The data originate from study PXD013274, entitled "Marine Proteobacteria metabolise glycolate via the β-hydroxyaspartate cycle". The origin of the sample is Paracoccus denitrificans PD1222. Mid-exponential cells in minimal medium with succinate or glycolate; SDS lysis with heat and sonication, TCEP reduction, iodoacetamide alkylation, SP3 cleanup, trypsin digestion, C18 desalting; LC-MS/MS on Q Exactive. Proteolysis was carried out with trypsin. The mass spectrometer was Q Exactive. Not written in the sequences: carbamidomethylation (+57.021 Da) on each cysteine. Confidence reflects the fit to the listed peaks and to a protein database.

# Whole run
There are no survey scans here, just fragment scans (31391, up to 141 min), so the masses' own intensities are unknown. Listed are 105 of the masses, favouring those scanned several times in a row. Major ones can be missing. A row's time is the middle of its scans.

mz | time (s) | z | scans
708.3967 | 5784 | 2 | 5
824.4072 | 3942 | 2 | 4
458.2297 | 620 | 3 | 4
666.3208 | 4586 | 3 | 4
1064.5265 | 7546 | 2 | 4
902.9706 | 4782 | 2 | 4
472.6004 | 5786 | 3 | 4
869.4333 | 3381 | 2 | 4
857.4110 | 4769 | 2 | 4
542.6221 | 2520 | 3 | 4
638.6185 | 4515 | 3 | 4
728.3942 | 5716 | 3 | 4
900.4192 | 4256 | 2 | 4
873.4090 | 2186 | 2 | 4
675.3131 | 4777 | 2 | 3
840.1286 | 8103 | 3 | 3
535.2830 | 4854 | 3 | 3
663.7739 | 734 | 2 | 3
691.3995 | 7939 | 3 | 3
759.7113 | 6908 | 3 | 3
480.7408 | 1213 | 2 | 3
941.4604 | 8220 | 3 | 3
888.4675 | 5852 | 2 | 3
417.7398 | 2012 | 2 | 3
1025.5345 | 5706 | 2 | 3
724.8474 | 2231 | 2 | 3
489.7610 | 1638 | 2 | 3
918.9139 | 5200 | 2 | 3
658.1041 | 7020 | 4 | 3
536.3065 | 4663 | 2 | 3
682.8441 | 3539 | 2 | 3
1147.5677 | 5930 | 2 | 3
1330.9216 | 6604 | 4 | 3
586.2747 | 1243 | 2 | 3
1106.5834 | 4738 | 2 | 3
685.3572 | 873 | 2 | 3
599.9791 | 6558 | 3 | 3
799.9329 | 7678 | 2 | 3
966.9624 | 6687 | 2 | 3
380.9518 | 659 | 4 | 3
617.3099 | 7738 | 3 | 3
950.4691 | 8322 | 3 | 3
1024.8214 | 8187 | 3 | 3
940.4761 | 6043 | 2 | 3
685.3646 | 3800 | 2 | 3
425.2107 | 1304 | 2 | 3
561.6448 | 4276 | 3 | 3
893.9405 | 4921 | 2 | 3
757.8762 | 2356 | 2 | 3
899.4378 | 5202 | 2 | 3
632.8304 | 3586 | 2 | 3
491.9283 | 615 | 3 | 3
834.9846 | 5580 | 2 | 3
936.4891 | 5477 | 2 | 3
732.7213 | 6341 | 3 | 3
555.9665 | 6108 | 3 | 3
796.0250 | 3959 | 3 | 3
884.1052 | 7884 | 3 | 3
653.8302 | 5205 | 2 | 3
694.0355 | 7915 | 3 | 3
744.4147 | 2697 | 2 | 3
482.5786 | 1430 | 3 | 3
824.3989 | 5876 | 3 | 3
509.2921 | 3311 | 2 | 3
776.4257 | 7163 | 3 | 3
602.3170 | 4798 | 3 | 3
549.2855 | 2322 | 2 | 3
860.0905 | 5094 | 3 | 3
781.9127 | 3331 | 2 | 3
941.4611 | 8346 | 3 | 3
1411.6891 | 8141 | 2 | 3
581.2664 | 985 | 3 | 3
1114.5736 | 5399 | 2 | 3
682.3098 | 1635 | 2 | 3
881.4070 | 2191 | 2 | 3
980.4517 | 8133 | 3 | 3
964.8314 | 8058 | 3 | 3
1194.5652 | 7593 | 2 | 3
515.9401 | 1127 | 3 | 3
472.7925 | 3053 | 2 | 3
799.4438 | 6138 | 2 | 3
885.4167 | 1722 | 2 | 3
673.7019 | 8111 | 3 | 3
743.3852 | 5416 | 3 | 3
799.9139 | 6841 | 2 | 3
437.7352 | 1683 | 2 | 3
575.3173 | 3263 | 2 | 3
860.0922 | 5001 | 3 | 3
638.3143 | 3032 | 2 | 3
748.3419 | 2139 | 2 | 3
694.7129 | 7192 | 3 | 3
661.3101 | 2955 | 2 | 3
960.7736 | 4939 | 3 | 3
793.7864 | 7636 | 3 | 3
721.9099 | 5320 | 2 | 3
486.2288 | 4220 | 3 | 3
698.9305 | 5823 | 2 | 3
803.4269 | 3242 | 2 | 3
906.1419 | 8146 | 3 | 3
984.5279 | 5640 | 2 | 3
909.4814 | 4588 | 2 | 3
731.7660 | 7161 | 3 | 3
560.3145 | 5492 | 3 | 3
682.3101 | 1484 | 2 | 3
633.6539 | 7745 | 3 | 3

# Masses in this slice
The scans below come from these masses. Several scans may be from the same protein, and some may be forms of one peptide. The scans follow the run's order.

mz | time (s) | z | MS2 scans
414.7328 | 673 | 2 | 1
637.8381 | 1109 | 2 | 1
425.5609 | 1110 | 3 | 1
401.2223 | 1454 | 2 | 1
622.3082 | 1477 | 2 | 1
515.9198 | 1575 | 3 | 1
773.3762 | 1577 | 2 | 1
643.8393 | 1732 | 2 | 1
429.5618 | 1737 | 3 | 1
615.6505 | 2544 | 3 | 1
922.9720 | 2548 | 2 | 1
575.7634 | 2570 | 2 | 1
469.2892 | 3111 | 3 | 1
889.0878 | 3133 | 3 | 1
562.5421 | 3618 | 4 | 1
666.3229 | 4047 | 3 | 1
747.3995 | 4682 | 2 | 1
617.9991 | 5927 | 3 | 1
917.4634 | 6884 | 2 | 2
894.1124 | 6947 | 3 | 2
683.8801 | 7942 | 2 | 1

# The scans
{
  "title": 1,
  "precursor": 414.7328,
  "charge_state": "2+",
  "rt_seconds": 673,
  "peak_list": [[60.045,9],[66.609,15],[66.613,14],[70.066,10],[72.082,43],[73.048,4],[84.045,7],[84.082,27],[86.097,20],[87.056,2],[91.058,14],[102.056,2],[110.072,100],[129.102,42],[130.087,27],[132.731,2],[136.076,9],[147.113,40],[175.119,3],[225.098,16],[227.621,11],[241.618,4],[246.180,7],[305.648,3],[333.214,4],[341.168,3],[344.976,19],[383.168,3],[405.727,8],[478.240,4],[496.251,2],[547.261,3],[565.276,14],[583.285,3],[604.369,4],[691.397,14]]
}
Top hit: HSASISVK
Probability correct: 99%
Protein: Malate dehydrogenase (Oxaloacetate-decarboxylating) (NADP(+)), Phosphate acetyltransferase (Pden_0848, A1B0B6)
Fragment assignments: S immonium = 60.045 | V immonium = 72.082 | K-NH3 immonium = 84.082 | L/I immonium = 86.097 | H immonium = 110.072 | y1-H2O = 129.102 | y1-NH3 = 130.087 | y1 = 147.113 | b2 = 225.098 | y2 = 246.180 | y3 = 333.214 | b4 = 383.168 | p-H2O++ = 405.727 | b5-H2O = 478.240 | b5 = 496.251 | b6-H2O = 565.276 | b6 = 583.285 | y6 = 604.369 | y7 = 691.397

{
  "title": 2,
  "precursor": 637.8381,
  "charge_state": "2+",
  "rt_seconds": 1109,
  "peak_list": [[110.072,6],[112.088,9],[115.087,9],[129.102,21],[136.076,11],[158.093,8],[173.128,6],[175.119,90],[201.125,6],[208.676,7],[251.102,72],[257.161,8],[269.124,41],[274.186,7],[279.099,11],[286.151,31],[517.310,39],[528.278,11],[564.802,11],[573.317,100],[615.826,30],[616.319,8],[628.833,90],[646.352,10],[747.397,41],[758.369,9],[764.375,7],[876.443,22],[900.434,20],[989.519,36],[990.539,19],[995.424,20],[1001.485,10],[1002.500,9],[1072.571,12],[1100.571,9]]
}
Top hit: ERIETEAATVR
Probability correct: 99%
Protein: Molybdopterin synthase subunit MoaD (Pden_2341, A1B4I8)
Fragment assignments: R-NH3 immonium = 112.088 | y1-NH3 = 158.093 | int. TV-CO = 173.128 | y1 = 175.119 | int. TV = 201.125 | y2-NH3 = 257.161 | b2-NH3 = 269.124 | y2 = 274.186 | b2 = 286.151 | y5 = 517.310 | b4 = 528.278 | y10-NH3++ = 564.802 | y10++ = 573.317 | p-H2O++ = 628.833 | y6 = 646.352 | y7 = 747.397 | b6 = 758.369 | y8 = 876.443 | b8 = 900.434 | y9 = 989.519 | b9 = 1001.485

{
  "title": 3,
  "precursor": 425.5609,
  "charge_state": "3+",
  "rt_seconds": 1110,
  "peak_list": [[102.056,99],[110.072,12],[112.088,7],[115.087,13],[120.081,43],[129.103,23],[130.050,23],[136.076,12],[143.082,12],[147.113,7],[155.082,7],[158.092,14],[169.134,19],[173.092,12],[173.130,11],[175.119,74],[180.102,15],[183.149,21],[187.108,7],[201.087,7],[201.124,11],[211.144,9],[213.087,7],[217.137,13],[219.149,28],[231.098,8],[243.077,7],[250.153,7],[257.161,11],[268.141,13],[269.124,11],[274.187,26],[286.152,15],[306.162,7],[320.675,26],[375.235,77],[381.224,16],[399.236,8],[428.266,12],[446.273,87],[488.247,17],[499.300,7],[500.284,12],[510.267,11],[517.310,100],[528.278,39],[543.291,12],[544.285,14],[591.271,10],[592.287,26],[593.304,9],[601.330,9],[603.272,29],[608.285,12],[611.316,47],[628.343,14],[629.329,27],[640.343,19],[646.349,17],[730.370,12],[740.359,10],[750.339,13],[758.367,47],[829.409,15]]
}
The same neutral mass as scan 2, at another charge and at about the same time. Shared peaks include scan 2's b2, b4, b6, y1, y2, y5 and y6.
Top hit: ERIETEAATVR
Probability correct: 99%
Protein: Molybdopterin synthase subunit MoaD (Pden_2341, A1B4I8)
Fragment assignments: a1 = 102.056 | R-NH3 immonium = 112.088 | int. AA-CO = 115.087 | int. AA = 143.082 | int. AT-H2O = 155.082 | y1-NH3 = 158.092 | int. AT = 173.092 | int. TV-CO = 173.130 | y1 = 175.119 | int. EA = 201.087 | int. TV = 201.124 | int. ET-H2O = 213.087 | int. ET = 231.098 | y5-H2O++ = 250.153 | y2-NH3 = 257.161 | b2-H2O = 268.141 | b2-NH3 = 269.124 | y2 = 274.187 | b2 = 286.152 | b5-H2O++ = 306.162 | y3 = 375.235 | b3-H2O = 381.224 | b3 = 399.236 | y4-H2O = 428.266 | y4 = 446.273 | y5-H2O = 499.300 | y5-NH3 = 500.284 | b4-H2O = 510.267 | y5 = 517.310 | b4 = 528.278 | a5 = 601.330 | b5-H2O = 611.316 | y6-H2O = 628.343 | b5 = 629.329 | y6 = 646.349 | y7-NH3 = 730.370 | b6-H2O = 740.359 | b6 = 758.367 | b7 = 829.409

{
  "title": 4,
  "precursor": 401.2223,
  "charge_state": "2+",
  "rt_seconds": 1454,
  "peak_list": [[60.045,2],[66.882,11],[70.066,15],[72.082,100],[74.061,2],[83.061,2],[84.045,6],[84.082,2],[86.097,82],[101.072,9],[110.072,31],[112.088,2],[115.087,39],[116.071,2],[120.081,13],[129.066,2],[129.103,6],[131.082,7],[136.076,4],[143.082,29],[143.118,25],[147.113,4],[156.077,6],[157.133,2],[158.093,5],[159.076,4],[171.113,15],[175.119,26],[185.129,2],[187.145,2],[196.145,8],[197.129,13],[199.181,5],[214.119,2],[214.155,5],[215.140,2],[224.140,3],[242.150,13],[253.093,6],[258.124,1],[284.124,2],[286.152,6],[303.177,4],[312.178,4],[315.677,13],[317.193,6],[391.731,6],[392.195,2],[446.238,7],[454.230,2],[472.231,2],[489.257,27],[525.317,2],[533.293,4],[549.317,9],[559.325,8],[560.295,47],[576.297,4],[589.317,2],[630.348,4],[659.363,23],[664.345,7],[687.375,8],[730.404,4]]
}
Top hit: AAVAWQR
Probability correct: 99%
Protein: Malate dehydrogenase (Oxaloacetate-decarboxylating) (NADP(+)), Phosphate acetyltransferase (Pden_0848, A1B0B6)
Fragment assignments: V immonium = 72.082 | Q-NH3 immonium = 84.045 | Q immonium = 101.072 | R-NH3 immonium = 112.088 | a2 = 115.087 | b2 = 143.082 | int. AV-CO = 143.118 | y1-NH3 = 158.093 | int. AV = 171.113 | y1 = 175.119 | a3 = 214.155 | b3-H2O = 224.140 | b3 = 242.150 | int. AW = 258.124 | y2-NH3 = 286.152 | y2 = 303.177 | y3-NH3 = 472.231 | y3 = 489.257 | y4 = 560.295 | y5 = 659.363 | y6 = 730.404

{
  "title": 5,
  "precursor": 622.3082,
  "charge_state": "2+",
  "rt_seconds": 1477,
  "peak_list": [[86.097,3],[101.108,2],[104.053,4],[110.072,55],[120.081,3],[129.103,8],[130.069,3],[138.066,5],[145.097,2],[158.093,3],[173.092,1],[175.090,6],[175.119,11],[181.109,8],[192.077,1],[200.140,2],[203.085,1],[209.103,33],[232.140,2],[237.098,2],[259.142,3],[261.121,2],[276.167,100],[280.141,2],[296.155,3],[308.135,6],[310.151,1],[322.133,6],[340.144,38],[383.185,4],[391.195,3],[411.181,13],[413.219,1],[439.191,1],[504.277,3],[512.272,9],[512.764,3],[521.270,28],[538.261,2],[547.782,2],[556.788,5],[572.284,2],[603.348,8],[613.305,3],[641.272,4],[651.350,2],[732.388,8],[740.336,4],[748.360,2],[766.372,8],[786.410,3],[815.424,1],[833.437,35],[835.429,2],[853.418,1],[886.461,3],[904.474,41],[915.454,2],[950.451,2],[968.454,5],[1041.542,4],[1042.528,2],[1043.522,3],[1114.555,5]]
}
Top hit: MAHATEVLDTR
Probability correct: 99%
Protein: Malate dehydrogenase (Oxaloacetate-decarboxylating) (NADP(+)), Phosphate acetyltransferase (Pden_0848, A1B0B6)
Fragment assignments: L/I immonium = 86.097 | M immonium = 104.053 | H immonium = 110.072 | int. AT-CO = 145.097 | y1-NH3 = 158.093 | int. AT = 173.092 | a2 = 175.090 | y1 = 175.119 | int. AH-CO = 181.109 | b2 = 203.085 | int. AH = 209.103 | y2-NH3 = 259.142 | y2 = 276.167 | int. AHA = 280.141 | int. HAT = 310.151 | b3-H2O = 322.133 | b3 = 340.144 | a4 = 383.185 | y3 = 391.195 | b4 = 411.181 | int. HATE = 439.191 | y4 = 504.277 | y9++ = 521.270 | y10-H2O++ = 547.782 | y10++ = 556.788 | y5 = 603.348 | p-H2O++ = 613.305 | b6 = 641.272 | y6 = 732.388 | b7 = 740.336 | y7-H2O = 815.424 | y7 = 833.437 | b8 = 853.418 | y8-H2O = 886.461 | y8 = 904.474 | b9 = 968.454 | y9 = 1041.542

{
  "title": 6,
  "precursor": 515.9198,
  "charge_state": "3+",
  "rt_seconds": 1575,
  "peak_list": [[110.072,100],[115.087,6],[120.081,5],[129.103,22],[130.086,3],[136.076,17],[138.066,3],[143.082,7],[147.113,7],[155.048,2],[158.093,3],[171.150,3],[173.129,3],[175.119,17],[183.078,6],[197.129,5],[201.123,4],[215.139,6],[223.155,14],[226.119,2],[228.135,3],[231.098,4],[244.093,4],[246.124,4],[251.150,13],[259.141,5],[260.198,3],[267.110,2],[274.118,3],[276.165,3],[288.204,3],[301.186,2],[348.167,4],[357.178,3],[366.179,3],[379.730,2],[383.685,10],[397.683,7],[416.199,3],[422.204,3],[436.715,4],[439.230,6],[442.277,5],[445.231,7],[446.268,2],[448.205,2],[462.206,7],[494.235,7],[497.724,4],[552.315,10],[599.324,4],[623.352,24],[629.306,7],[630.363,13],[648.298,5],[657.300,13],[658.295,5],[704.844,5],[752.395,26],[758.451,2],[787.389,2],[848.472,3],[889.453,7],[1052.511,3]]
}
Top hit: HLDQYHEALYTR
Probability correct: 99%
Protein: Malate dehydrogenase (Oxaloacetate-decarboxylating) (NADP(+)), Phosphate acetyltransferase (Pden_0848, A1B0B6)
Fragment assignments: H immonium = 110.072 | Y immonium = 136.076 | y1-NH3 = 158.093 | y1 = 175.119 | a2 = 223.155 | int. DQ = 244.093 | b2 = 251.150 | y2-NH3 = 259.141 | int. HE = 267.110 | y2 = 276.165 | b3-H2O = 348.167 | int. LDQ = 357.178 | b3 = 366.179 | b6++ = 397.683 | y3-NH3 = 422.204 | y7-NH3++ = 436.715 | y3 = 439.230 | y7++ = 445.231 | b7++ = 462.206 | b4 = 494.235 | b8++ = 497.724 | y4 = 552.315 | y5 = 623.352 | a5 = 629.306 | b5 = 657.300 | y11++ = 704.844 | y6 = 752.395 | y7 = 889.453 | y8 = 1052.511

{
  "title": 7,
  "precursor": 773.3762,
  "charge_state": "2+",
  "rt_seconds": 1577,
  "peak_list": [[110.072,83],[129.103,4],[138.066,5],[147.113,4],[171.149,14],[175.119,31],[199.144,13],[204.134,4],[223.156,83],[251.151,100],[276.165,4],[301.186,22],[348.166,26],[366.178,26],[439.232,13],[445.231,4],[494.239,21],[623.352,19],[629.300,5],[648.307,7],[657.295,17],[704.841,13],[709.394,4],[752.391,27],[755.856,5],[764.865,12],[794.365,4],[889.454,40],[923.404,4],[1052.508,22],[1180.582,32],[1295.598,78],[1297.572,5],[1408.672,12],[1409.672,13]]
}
The same neutral mass as scan 6, in a different charge state and at about the same time. Shared peaks include scan 6's y2, y3, y5, y6, y7, y7++, y8 and y11++.
Top hit: HLDQYHEALYTR
Probability correct: 99%
Protein: Malate dehydrogenase (Oxaloacetate-decarboxylating) (NADP(+)), Phosphate acetyltransferase (Pden_0848, A1B0B6)
Fragment assignments: H immonium = 110.072 | y1 = 175.119 | a2 = 223.156 | b2 = 251.151 | y2 = 276.165 | b3-H2O = 348.166 | b3 = 366.178 | y3 = 439.232 | y7++ = 445.231 | b4 = 494.239 | y5 = 623.352 | y10++ = 648.307 | b5 = 657.295 | y11++ = 704.841 | y6 = 752.391 | p-NH3++ = 764.865 | b6 = 794.365 | y7 = 889.454 | b7 = 923.404 | y8 = 1052.508 | y9 = 1180.582 | y10 = 1295.598 | y11 = 1408.672 | y11 M+1 = 1409.672

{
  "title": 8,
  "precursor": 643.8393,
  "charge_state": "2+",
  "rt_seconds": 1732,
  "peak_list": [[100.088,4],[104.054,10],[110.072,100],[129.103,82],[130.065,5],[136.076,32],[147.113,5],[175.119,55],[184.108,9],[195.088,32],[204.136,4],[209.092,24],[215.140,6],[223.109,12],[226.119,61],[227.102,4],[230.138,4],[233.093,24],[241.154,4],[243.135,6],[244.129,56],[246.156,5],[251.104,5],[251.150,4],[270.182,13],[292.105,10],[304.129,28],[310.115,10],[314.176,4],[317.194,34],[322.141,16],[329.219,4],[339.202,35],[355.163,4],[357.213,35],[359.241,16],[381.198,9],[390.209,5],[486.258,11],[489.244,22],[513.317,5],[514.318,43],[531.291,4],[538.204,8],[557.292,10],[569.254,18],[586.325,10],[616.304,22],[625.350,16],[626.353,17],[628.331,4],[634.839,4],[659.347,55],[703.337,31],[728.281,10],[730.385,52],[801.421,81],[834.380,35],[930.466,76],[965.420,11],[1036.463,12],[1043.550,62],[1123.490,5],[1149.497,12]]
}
Top hit: DKLEAAGLGDAAR
Probability correct: 99%
Protein: Malate dehydrogenase (Oxaloacetate-decarboxylating) (NADP(+)), Phosphate acetyltransferase (Pden_0848, A1B0B6)
Fragment assignments: y1 = 175.119 | int. LE-CO = 215.140 | b2-H2O = 226.119 | b2-NH3 = 227.102 | int. LE = 243.135 | b2 = 244.129 | y2 = 246.156 | y3 = 317.194 | a3 = 329.219 | b3-H2O = 339.202 | b3 = 357.213 | b4 = 486.258 | y5 = 489.244 | b5 = 557.292 | y12++ = 586.325 | b6 = 628.331 | p-H2O++ = 634.839 | y7 = 659.347 | y8 = 730.385 | y9 = 801.421 | y10 = 930.466 | y11 = 1043.550

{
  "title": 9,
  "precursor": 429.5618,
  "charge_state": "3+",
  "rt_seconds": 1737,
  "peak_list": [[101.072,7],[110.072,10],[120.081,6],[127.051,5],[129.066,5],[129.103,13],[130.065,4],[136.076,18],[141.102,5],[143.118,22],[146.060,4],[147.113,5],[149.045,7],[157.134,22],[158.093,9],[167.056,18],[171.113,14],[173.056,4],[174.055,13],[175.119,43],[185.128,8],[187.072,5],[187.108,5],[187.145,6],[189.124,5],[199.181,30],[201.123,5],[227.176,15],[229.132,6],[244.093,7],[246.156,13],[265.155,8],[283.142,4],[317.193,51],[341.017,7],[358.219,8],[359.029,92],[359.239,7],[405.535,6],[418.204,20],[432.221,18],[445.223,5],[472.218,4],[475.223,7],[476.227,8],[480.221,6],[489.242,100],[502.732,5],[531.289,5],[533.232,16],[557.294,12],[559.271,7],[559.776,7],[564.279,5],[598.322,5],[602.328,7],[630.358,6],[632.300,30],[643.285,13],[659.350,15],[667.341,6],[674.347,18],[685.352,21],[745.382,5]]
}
Same neutral mass as scan 8, in a different charge state and at about the same time. The peaks in common include that scan's b5, y1, y2, y3, y5 and y7.
Top hit: DKLEAAGLGDAAR
Probability correct: 98%
Protein: Malate dehydrogenase (Oxaloacetate-decarboxylating) (NADP(+)), Phosphate acetyltransferase (Pden_0848, A1B0B6)
Fragment assignments: y1-NH3 = 158.093 | y1 = 175.119 | y2-NH3 = 229.132 | int. GDA = 244.093 | y2 = 246.156 | y3 = 317.193 | y4 = 432.221 | y5-NH3 = 472.218 | y5 = 489.242 | b5 = 557.294 | y6 = 602.328 | y7 = 659.350 | b7-H2O = 667.341 | b7 = 685.352

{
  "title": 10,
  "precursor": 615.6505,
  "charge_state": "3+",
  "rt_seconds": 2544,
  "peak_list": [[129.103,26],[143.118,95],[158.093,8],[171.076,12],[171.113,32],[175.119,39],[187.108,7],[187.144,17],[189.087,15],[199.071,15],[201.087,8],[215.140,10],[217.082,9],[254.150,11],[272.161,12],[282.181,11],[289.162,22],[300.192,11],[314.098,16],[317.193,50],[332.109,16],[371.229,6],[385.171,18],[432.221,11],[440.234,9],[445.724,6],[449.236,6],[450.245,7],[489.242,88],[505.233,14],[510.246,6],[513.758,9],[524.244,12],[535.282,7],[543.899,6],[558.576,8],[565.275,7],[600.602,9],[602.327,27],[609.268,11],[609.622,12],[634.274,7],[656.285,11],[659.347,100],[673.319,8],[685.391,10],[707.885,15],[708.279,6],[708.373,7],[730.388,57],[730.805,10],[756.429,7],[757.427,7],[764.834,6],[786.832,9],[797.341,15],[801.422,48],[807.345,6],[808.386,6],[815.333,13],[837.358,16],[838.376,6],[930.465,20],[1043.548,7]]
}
Relative to scan 8, the neutral mass is about 558.27 Da heavier. Recurring here: scan 8's y1, y3, y5, y7, y8, y9, y10 and y11.
Top hit: ESDVKDKLEAAGLGDAAR
Probability correct: 99%
Protein: Malate dehydrogenase (Oxaloacetate-decarboxylating) (NADP(+)), Phosphate acetyltransferase (Pden_0848, A1B0B6)
Fragment assignments: int. GL-CO = 143.118 | y1-NH3 = 158.093 | int. GL = 171.113 | y1 = 175.119 | a2 = 189.087 | b2-H2O = 199.071 | int. EA = 201.087 | b2 = 217.082 | b3-H2O = 314.098 | y3 = 317.193 | b3 = 332.109 | int. KLE = 371.229 | y4 = 432.221 | b8-H2O++ = 449.236 | y5 = 489.242 | b9-H2O++ = 513.758 | y6 = 602.327 | b6-H2O = 656.285 | y7 = 659.347 | y14++ = 707.885 | y8 = 730.388 | y15++ = 757.427 | y9 = 801.422 | y10 = 930.465 | y11 = 1043.548

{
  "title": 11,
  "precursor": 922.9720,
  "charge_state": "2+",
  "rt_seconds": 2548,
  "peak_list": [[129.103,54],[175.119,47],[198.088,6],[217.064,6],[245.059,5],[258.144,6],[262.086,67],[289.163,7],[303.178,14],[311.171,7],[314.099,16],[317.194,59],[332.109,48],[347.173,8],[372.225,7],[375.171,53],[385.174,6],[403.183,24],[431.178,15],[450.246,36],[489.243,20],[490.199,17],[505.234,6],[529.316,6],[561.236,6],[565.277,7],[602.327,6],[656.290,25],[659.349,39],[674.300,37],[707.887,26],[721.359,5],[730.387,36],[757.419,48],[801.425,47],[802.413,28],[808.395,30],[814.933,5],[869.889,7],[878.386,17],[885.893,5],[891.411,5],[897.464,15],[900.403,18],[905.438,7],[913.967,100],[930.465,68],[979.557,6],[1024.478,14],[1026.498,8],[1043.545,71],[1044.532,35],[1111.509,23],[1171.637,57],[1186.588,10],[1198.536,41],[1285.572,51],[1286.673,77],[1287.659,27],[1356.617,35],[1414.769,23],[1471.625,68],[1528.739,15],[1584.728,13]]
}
The same neutral mass as scan 10, at another charge and at about the same time. The peaks in common include scan 10's y6, y7, y8, y9, y10, y11, y14++ and y15++.
Top hit: ESDVKDKLEAAGLGDAAR
Probability correct: 99%
Protein: Malate dehydrogenase (Oxaloacetate-decarboxylating) (NADP(+)), Phosphate acetyltransferase (Pden_0848, A1B0B6)
Fragment assignments: y1 = 175.119 | b3-H2O = 314.099 | y3 = 317.194 | b3 = 332.109 | int. KDK = 372.225 | a4 = 403.183 | b4 = 431.178 | y5 = 489.243 | y6 = 602.327 | b6-H2O = 656.290 | y7 = 659.349 | b6 = 674.300 | y14++ = 707.887 | y8 = 730.387 | y15++ = 757.419 | y9 = 801.425 | y16++ = 814.933 | b8-H2O = 897.464 | p-H2O++ = 913.967 | y10 = 930.465 | y11 = 1043.545 | b9 = 1044.532 | y12 = 1171.637 | b11 = 1186.588 | y13 = 1286.673 | y14 = 1414.769 | b15 = 1528.739
Probable second peptide in the scan: M[Oxidation]NIDASSSTDSGVDFGAR [z=2] - b2 = 262.086 | y3 = 303.178 | b3 = 375.171 | y4 = 450.246 | b4 = 490.199 | b5 = 561.236 | y5 = 565.277 | y7 = 721.359 | y8 = 808.395 | y11 = 1111.509 | y12 = 1198.536 | y13 = 1285.572 | y15 = 1471.625

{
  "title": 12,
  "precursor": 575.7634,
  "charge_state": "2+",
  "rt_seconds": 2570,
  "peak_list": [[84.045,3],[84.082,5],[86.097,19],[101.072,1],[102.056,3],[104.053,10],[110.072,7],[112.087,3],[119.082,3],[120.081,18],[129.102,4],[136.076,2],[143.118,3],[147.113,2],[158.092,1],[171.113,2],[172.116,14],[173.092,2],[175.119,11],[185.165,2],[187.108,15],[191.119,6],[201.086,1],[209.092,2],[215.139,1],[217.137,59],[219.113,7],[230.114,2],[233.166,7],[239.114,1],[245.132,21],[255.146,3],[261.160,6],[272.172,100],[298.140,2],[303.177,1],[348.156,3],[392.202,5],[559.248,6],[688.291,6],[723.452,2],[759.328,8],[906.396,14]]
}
Top hit: MIFAEGDDPR
Probability correct: 99%
Protein: Malate dehydrogenase (Oxaloacetate-decarboxylating) (NADP(+)), Phosphate acetyltransferase (Pden_0848, A1B0B6)
Fragment assignments: E-H2O immonium = 84.045 | L/I immonium = 86.097 | E immonium = 102.056 | M immonium = 104.053 | R-NH3 immonium = 112.087 | F immonium = 120.081 | y1-NH3 = 158.092 | int. AE-CO = 173.092 | y1 = 175.119 | int. FA-CO = 191.119 | int. AE = 201.086 | a2 = 217.137 | int. FA = 219.113 | int. IF-CO = 233.166 | b2 = 245.132 | y2-NH3 = 255.146 | int. IF = 261.160 | y2 = 272.172 | int. FAE = 348.156 | b3 = 392.202 | y5 = 559.248 | y6 = 688.291 | y7 = 759.328 | y8 = 906.396

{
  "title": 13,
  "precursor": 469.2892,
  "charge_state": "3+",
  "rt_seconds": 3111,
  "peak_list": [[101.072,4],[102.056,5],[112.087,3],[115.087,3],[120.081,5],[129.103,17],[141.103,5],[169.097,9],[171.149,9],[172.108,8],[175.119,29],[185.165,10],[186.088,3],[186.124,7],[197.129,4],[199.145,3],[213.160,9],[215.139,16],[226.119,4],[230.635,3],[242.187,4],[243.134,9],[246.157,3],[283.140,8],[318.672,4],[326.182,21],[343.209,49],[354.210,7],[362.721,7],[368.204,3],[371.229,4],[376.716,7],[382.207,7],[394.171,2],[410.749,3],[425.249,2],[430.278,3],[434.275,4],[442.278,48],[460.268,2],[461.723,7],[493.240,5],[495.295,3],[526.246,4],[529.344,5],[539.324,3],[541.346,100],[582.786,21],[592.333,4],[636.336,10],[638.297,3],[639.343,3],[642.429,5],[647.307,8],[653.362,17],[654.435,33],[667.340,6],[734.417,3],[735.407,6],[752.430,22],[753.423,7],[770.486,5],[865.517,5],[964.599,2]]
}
Top hit: LKEPANVLVVPAR
Probability correct: 98%
Protein: Malate dehydrogenase (Oxaloacetate-decarboxylating) (NADP(+)), Phosphate acetyltransferase (Pden_0848, A1B0B6)
Fragment assignments: E immonium = 102.056 | R-NH3 immonium = 112.087 | int. PA-CO = 141.103 | int. PA = 169.097 | int. VV-CO = 171.149 | y3++ = 172.108 | y1 = 175.119 | int. VL-CO = 185.165 | int. AN = 186.088 | int. VP = 197.129 | int. VV = 199.145 | int. VL = 213.160 | b2 = 242.187 | y2 = 246.157 | int. PAN = 283.140 | b6-NH3++ = 318.672 | y3-NH3 = 326.182 | y3 = 343.209 | b7-NH3++ = 368.204 | b3 = 371.229 | b7++ = 376.716 | int. PANV = 382.207 | y4-NH3 = 425.249 | y8++ = 434.275 | y4 = 442.278 | int. PANVL = 495.295 | b5 = 539.324 | y5 = 541.346 | b6-NH3 = 636.336 | b6 = 653.362 | y6 = 654.435 | b7-H2O = 734.417 | b7-NH3 = 735.407 | b7 = 752.430 | b8 = 865.517

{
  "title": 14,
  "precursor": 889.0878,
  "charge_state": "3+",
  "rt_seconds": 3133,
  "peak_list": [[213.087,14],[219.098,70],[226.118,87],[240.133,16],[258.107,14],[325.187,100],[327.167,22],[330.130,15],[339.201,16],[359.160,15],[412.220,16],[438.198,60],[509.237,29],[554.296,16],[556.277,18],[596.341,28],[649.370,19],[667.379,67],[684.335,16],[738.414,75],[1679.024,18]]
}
Top hit: AAPVQSLAPDPQPQTQTQTTQEEAE
Probability correct: 90%
Protein: Multisubunit potassium/proton antiporter, PhaD subunit (Pden_1287, A1B1J8)
Fragment assignments: int. PD = 213.087 | y2 = 219.098 | int. PQ = 226.118 | b3 = 240.133 | int. QE = 258.107 | int. PVQ = 325.187 | int. PQT = 327.167 | y3-H2O = 330.130 | b4 = 339.201 | int. PVQS = 412.220 | int. PDPQ = 438.198 | b6 = 554.296 | int. PQTQT = 556.277 | int. PVQSLA = 596.341 | b7-H2O = 649.370 | b7 = 667.379 | int. PQTQTQ = 684.335 | b8 = 738.414

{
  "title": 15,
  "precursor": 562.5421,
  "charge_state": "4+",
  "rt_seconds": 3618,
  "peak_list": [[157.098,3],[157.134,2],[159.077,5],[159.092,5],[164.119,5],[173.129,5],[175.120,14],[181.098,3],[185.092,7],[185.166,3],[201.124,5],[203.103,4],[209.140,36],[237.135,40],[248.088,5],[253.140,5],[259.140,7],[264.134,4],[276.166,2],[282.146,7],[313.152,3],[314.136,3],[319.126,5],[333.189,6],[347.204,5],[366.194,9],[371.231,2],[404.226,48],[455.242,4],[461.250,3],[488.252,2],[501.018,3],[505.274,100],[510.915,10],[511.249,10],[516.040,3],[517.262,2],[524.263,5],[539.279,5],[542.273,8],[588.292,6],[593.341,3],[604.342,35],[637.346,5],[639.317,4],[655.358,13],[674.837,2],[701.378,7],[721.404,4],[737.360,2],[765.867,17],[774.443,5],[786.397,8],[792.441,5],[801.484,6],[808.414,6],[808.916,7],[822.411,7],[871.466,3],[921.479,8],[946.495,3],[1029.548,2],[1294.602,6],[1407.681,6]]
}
Top hit: HVFASLMLAHGHGDGLVTGATR
Probability correct: 99%
Protein: Malate dehydrogenase (Oxaloacetate-decarboxylating) (NADP(+)), Phosphate acetyltransferase (Pden_0848, A1B0B6)
Fragment assignments: int. AS = 159.077 | int. SL-CO = 173.129 | y1 = 175.120 | int. SL = 201.124 | a2 = 209.140 | b2 = 237.135 | y5++ = 253.140 | y2-NH3 = 259.140 | y2 = 276.166 | y3 = 347.204 | b3-H2O = 366.194 | int. GLVT = 371.231 | y4 = 404.226 | b4 = 455.242 | y5-NH3 = 488.252 | y5 = 505.274 | b15+++ = 510.915 | b15+++ M+1 = 511.249 | b5-H2O = 524.263 | b5 = 542.273 | y6 = 604.342 | b6-H2O = 637.346 | y13++ = 639.317 | b6 = 655.358 | y14++ = 674.837 | b14++ = 737.360 | b15++ = 765.867 | y8 = 774.443 | b7 = 786.397 | b16++ = 822.411 | y9-H2O = 871.466 | y10 = 946.495

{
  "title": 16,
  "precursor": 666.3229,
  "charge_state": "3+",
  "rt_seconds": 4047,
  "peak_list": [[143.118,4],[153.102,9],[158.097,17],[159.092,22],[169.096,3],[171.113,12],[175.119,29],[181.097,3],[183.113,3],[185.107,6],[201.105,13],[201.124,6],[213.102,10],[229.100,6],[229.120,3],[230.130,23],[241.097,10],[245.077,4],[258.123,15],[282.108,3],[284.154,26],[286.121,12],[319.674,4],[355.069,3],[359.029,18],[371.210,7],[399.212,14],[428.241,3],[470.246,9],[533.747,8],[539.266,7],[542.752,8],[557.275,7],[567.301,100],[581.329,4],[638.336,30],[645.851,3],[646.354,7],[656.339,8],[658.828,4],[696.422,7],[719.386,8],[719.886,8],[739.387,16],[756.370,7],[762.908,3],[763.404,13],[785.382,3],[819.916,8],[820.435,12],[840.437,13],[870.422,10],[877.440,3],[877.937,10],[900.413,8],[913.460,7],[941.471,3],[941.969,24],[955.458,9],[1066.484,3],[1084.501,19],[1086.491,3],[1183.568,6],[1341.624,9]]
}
Top hit: WAPMGLGTVEDTTAPASHR
Probability correct: 99%
Protein: Multisubunit potassium/proton antiporter, PhaD subunit (Pden_1287, A1B1J8)
Fragment assignments: int. GL-CO = 143.118 | W immonium = 159.092 | int. AP = 169.096 | int. GL = 171.113 | y1 = 175.119 | int. TV-H2O = 183.113 | int. PM-CO = 201.105 | int. TV = 201.124 | int. PM = 229.100 | int. VE = 229.120 | a2 = 230.130 | int. ED = 245.077 | b2 = 258.123 | y5++ = 284.154 | int. PMG = 286.121 | y6++ = 319.674 | y3 = 399.212 | y4 = 470.246 | y10-H2O++ = 533.747 | y10++ = 542.752 | int. PMGLGT = 557.275 | y5 = 567.301 | y6 = 638.336 | y7 = 739.387 | y15++ = 756.370 | y8 = 840.437 | y17++ = 870.422 | b9 = 913.460 | y9 = 955.458 | y10-H2O = 1066.484 | y10 = 1084.501 | y11 = 1183.568 | y13 = 1341.624

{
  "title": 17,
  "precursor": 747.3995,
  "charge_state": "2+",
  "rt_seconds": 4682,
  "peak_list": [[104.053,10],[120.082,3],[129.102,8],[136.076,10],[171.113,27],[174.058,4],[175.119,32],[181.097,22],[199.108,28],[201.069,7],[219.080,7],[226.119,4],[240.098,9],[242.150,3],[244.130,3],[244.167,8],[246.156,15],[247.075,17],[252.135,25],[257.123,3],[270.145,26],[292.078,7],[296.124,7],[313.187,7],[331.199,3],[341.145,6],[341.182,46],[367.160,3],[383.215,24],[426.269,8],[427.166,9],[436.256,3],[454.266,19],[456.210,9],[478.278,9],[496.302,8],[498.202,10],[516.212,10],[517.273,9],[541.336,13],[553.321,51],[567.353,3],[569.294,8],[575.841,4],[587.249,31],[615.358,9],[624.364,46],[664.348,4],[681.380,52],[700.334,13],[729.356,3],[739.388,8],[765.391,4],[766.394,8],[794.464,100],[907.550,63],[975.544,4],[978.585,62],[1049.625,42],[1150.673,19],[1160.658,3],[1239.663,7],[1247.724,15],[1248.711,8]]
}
Top hit: MDPTAAILQGIHAR
Probability correct: 99%
Protein: Malate dehydrogenase (Oxaloacetate-decarboxylating) (NADP(+)), Phosphate acetyltransferase (Pden_0848, A1B0B6)
Fragment assignments: M immonium = 104.053 | int. GI = 171.113 | y1 = 175.119 | int. PT-H2O = 181.097 | int. PT = 199.108 | a2 = 219.080 | int. TAA-H2O = 226.119 | int. LQ = 242.150 | int. TAA = 244.130 | y2 = 246.156 | b2 = 247.075 | int. PTA-H2O = 252.135 | int. PTA = 270.145 | int. PTAA = 341.182 | y3 = 383.215 | int. AILQ = 426.269 | b4-H2O = 427.166 | int. PTAAI = 454.266 | y4 = 496.302 | b5-H2O = 498.202 | b5 = 516.212 | y5 = 553.321 | int. PTAAIL = 567.353 | y11++ = 575.841 | b6 = 587.249 | y12-H2O++ = 615.358 | y12++ = 624.364 | y6-NH3 = 664.348 | y6 = 681.380 | b7 = 700.334 | y7 = 794.464 | y8 = 907.550 | y9 = 978.585 | y10 = 1049.625 | y11 = 1150.673 | y12 = 1247.724

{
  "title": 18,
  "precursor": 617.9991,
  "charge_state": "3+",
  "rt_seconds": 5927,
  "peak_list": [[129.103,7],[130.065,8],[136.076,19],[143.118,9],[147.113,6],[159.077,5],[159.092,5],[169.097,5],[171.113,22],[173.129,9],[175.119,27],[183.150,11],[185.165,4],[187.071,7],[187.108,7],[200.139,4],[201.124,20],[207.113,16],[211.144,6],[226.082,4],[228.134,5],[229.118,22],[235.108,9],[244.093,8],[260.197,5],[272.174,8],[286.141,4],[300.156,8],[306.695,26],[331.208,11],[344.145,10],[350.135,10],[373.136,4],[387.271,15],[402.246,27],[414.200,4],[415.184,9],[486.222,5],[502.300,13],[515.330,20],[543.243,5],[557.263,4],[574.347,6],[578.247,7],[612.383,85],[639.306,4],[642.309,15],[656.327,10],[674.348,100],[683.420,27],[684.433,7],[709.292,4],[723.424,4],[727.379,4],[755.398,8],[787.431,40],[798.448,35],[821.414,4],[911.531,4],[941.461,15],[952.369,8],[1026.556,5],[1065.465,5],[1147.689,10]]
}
Top hit: VAVDQELADLDAPLAGVR
Probability correct: 99%
Protein: Molybdopterin synthase subunit MoaD (Pden_2341, A1B4I8)
Fragment assignments: a2 = 143.118 | b2 = 171.113 | y1 = 175.119 | int. AGV = 228.134 | int. AVD = 286.141 | int. LAD = 300.156 | y6++ = 306.695 | y3 = 331.208 | int. DLD = 344.145 | int. DQE = 373.136 | y4 = 402.246 | int. AVDQ = 414.200 | int. ADLD = 415.184 | int. DQEL = 486.222 | y5 = 515.330 | y6 = 612.383 | b6 = 642.309 | y7 = 683.420 | b7 = 755.398 | y8 = 798.448 | y9 = 911.531 | b9 = 941.461 | y10 = 1026.556
Probable second peptide in the scan: YADVEMENLIGDDVLR [z=3] - b2 = 235.108 | b3 = 350.135 | y3 = 387.271 | y4 = 502.300 | b5 = 578.247 | y6 = 674.348 | b6 = 709.292 | y7 = 787.431 | b8 = 952.369

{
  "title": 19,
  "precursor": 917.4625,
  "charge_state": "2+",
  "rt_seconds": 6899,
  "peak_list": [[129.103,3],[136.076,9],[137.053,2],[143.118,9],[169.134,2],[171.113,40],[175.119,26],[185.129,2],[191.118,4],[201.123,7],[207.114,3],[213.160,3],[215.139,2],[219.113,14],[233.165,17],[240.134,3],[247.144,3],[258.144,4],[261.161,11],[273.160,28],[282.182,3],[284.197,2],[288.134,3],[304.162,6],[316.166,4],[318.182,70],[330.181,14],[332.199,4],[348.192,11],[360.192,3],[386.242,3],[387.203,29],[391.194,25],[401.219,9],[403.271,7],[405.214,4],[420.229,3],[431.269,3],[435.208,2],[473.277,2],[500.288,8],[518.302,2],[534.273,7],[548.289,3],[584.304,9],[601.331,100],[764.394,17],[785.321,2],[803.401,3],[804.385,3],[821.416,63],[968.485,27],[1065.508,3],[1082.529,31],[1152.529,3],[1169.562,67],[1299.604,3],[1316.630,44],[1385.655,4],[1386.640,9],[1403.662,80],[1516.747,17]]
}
Top hit: VAFLSFSNFGYPISER
Probability correct: 99%
Protein: Malate dehydrogenase (Oxaloacetate-decarboxylating) (NADP(+)), Phosphate acetyltransferase (Pden_0848, A1B0B6)
Fragment assignments: Y immonium = 136.076 | a2 = 143.118 | b2 = 171.113 | y1 = 175.119 | int. AF-CO = 191.118 | int. LS = 201.123 | int. AF = 219.113 | int. FL-CO = 233.165 | int. FL = 261.161 | y2 = 304.162 | b3 = 318.182 | int. FLS-H2O = 330.181 | int. AFL = 332.199 | int. FLS = 348.192 | y3 = 391.194 | a4 = 403.271 | b4 = 431.269 | b5-H2O = 500.288 | b5 = 518.302 | y5-NH3 = 584.304 | y5 = 601.331 | y6 = 764.394 | y7-H2O = 803.401 | y7-NH3 = 804.385 | y7 = 821.416 | y8 = 968.485 | y9-NH3 = 1065.508 | y9 = 1082.529 | y10-NH3 = 1152.529 | y10 = 1169.562 | y11-NH3 = 1299.604 | y11 = 1316.630 | y12-H2O = 1385.655 | y12-NH3 = 1386.640 | y12 = 1403.662 | y13 = 1516.747

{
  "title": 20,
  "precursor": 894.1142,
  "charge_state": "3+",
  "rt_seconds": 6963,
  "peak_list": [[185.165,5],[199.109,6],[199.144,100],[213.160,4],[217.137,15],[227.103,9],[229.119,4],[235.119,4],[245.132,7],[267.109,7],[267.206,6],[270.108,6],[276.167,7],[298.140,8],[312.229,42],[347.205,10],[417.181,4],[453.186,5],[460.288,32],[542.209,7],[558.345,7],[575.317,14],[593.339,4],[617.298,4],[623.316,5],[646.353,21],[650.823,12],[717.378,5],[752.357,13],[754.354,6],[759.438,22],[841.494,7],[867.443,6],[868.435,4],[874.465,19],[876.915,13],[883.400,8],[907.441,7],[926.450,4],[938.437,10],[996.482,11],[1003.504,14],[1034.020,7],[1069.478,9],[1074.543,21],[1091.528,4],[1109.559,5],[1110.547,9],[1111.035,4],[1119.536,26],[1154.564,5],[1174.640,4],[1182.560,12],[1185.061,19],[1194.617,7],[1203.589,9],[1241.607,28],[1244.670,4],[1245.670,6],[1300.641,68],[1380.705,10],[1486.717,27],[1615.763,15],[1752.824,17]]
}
Top hit: VVLMGDTLVHEWPEAEDLADIATR
Probability correct: 99%
Protein: Malate dehydrogenase (Oxaloacetate-decarboxylating) (NADP(+)), Phosphate acetyltransferase (Pden_0848, A1B0B6)
Fragment assignments: int. VL-CO = 185.165 | int. PE-CO = 199.109 | b2 = 199.144 | int. VL = 213.160 | int. LM-CO = 217.137 | int. PE = 227.103 | int. DL = 229.119 | int. LM = 245.132 | int. HE = 267.109 | y2 = 276.167 | int. PEA = 298.140 | b3 = 312.229 | y3 = 347.205 | int. LMGD = 417.181 | int. HEW = 453.186 | y4 = 460.288 | int. PEAED = 542.209 | y5 = 575.317 | y6 = 646.353 | y12++ = 650.823 | y7 = 759.438 | y8 = 874.465 | y15++ = 876.915 | y16++ = 926.450 | y9 = 1003.504 | y10 = 1074.543 | b20++ = 1111.035 | y20++ = 1119.536 | y21++ = 1185.061 | b11 = 1194.617 | y11 = 1203.589 | y22++ = 1241.607 | y12 = 1300.641 | b12 = 1380.705 | y13 = 1486.717 | y14 = 1615.763 | y15 = 1752.824

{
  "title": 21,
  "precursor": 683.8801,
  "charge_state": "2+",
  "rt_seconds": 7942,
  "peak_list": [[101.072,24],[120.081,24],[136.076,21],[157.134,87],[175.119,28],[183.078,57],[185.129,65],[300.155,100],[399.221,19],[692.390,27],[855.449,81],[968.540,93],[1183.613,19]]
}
Top hit: ALDVLYFAWLR
Probability correct: 99%
Protein: Molybdopterin synthase subunit MoaD (Pden_2341, A1B4I8)
Fragment assignments: F immonium = 120.081 | Y immonium = 136.076 | a2 = 157.134 | y1 = 175.119 | b2 = 185.129 | b3 = 300.155 | b4 = 399.221 | y5 = 692.390 | y6 = 855.449 | y7 = 968.540

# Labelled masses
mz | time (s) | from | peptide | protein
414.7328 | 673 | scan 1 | HSASISVK | Malate dehydrogenase (Oxaloacetate-decarboxylating) (NADP(+)), Phosphate acetyltransferase (A1B0B6)
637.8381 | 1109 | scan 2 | ERIETEAATVR | Molybdopterin synthase subunit MoaD (A1B4I8)
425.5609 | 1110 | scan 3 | ERIETEAATVR | Molybdopterin synthase subunit MoaD (A1B4I8)
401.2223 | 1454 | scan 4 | AAVAWQR | Malate dehydrogenase (Oxaloacetate-decarboxylating) (NADP(+)), Phosphate acetyltransferase (A1B0B6)
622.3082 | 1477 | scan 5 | MAHATEVLDTR | Malate dehydrogenase (Oxaloacetate-decarboxylating) (NADP(+)), Phosphate acetyltransferase (A1B0B6)
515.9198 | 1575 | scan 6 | HLDQYHEALYTR | Malate dehydrogenase (Oxaloacetate-decarboxylating) (NADP(+)), Phosphate acetyltransferase (A1B0B6)
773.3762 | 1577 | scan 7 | HLDQYHEALYTR | Malate dehydrogenase (Oxaloacetate-decarboxylating) (NADP(+)), Phosphate acetyltransferase (A1B0B6)
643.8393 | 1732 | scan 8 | DKLEAAGLGDAAR | Malate dehydrogenase (Oxaloacetate-decarboxylating) (NADP(+)), Phosphate acetyltransferase (A1B0B6)
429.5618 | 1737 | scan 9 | DKLEAAGLGDAAR | Malate dehydrogenase (Oxaloacetate-decarboxylating) (NADP(+)), Phosphate acetyltransferase (A1B0B6)
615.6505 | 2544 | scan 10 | ESDVKDKLEAAGLGDAAR | Malate dehydrogenase (Oxaloacetate-decarboxylating) (NADP(+)), Phosphate acetyltransferase (A1B0B6)
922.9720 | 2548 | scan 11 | ESDVKDKLEAAGLGDAAR | Malate dehydrogenase (Oxaloacetate-decarboxylating) (NADP(+)), Phosphate acetyltransferase (A1B0B6)
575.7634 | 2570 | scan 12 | MIFAEGDDPR | Malate dehydrogenase (Oxaloacetate-decarboxylating) (NADP(+)), Phosphate acetyltransferase (A1B0B6)
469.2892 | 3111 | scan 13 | LKEPANVLVVPAR | Malate dehydrogenase (Oxaloacetate-decarboxylating) (NADP(+)), Phosphate acetyltransferase (A1B0B6)
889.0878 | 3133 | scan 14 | AAPVQSLAPDPQPQTQTQTTQEEAE | Multisubunit potassium/proton antiporter, PhaD subunit (A1B1J8)
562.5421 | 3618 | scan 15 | HVFASLMLAHGHGDGLVTGATR | Malate dehydrogenase (Oxaloacetate-decarboxylating) (NADP(+)), Phosphate acetyltransferase (A1B0B6)
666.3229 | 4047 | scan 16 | WAPMGLGTVEDTTAPASHR | Multisubunit potassium/proton antiporter, PhaD subunit (A1B1J8)
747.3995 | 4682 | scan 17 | MDPTAAILQGIHAR | Malate dehydrogenase (Oxaloacetate-decarboxylating) (NADP(+)), Phosphate acetyltransferase (A1B0B6)
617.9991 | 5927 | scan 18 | VAVDQELADLDAPLAGVR | Molybdopterin synthase subunit MoaD (A1B4I8)
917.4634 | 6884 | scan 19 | VAFLSFSNFGYPISER | Malate dehydrogenase (Oxaloacetate-decarboxylating) (NADP(+)), Phosphate acetyltransferase (A1B0B6)
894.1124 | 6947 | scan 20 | VVLMGDTLVHEWPEAEDLADIATR | Malate dehydrogenase (Oxaloacetate-decarboxylating) (NADP(+)), Phosphate acetyltransferase (A1B0B6)
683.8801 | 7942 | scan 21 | ALDVLYFAWLR | Molybdopterin synthase subunit MoaD (A1B4I8)

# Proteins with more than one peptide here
- Scans 1, 4, 5, 6, 7, 8, 9, 10, 11, 12, 13, 15, 17, 19 and 20: 12 peptides of Malate dehydrogenase (Oxaloacetate-decarboxylating) (NADP(+)), Phosphate acetyltransferase (Pden_0848, A1B0B6). These scans cover residues 430-443, 451-460, 464-470, 482-499, 511-522, 542-563, 596-619, 633-648, 652-662 and 691-711 of its 760 residues.
- Scans 2, 3, 18 and 21: 3 peptides of Molybdopterin synthase subunit MoaD (Pden_2341, A1B4I8). These scans cover residues 2-12, 20-30 and 55-72 of its 83 residues.
- Scans 14 and 16: 2 peptides of Multisubunit potassium/proton antiporter, PhaD subunit (Pden_1287, A1B1J8). These scans cover residues 391-409 and 552-576 of its 576 residues.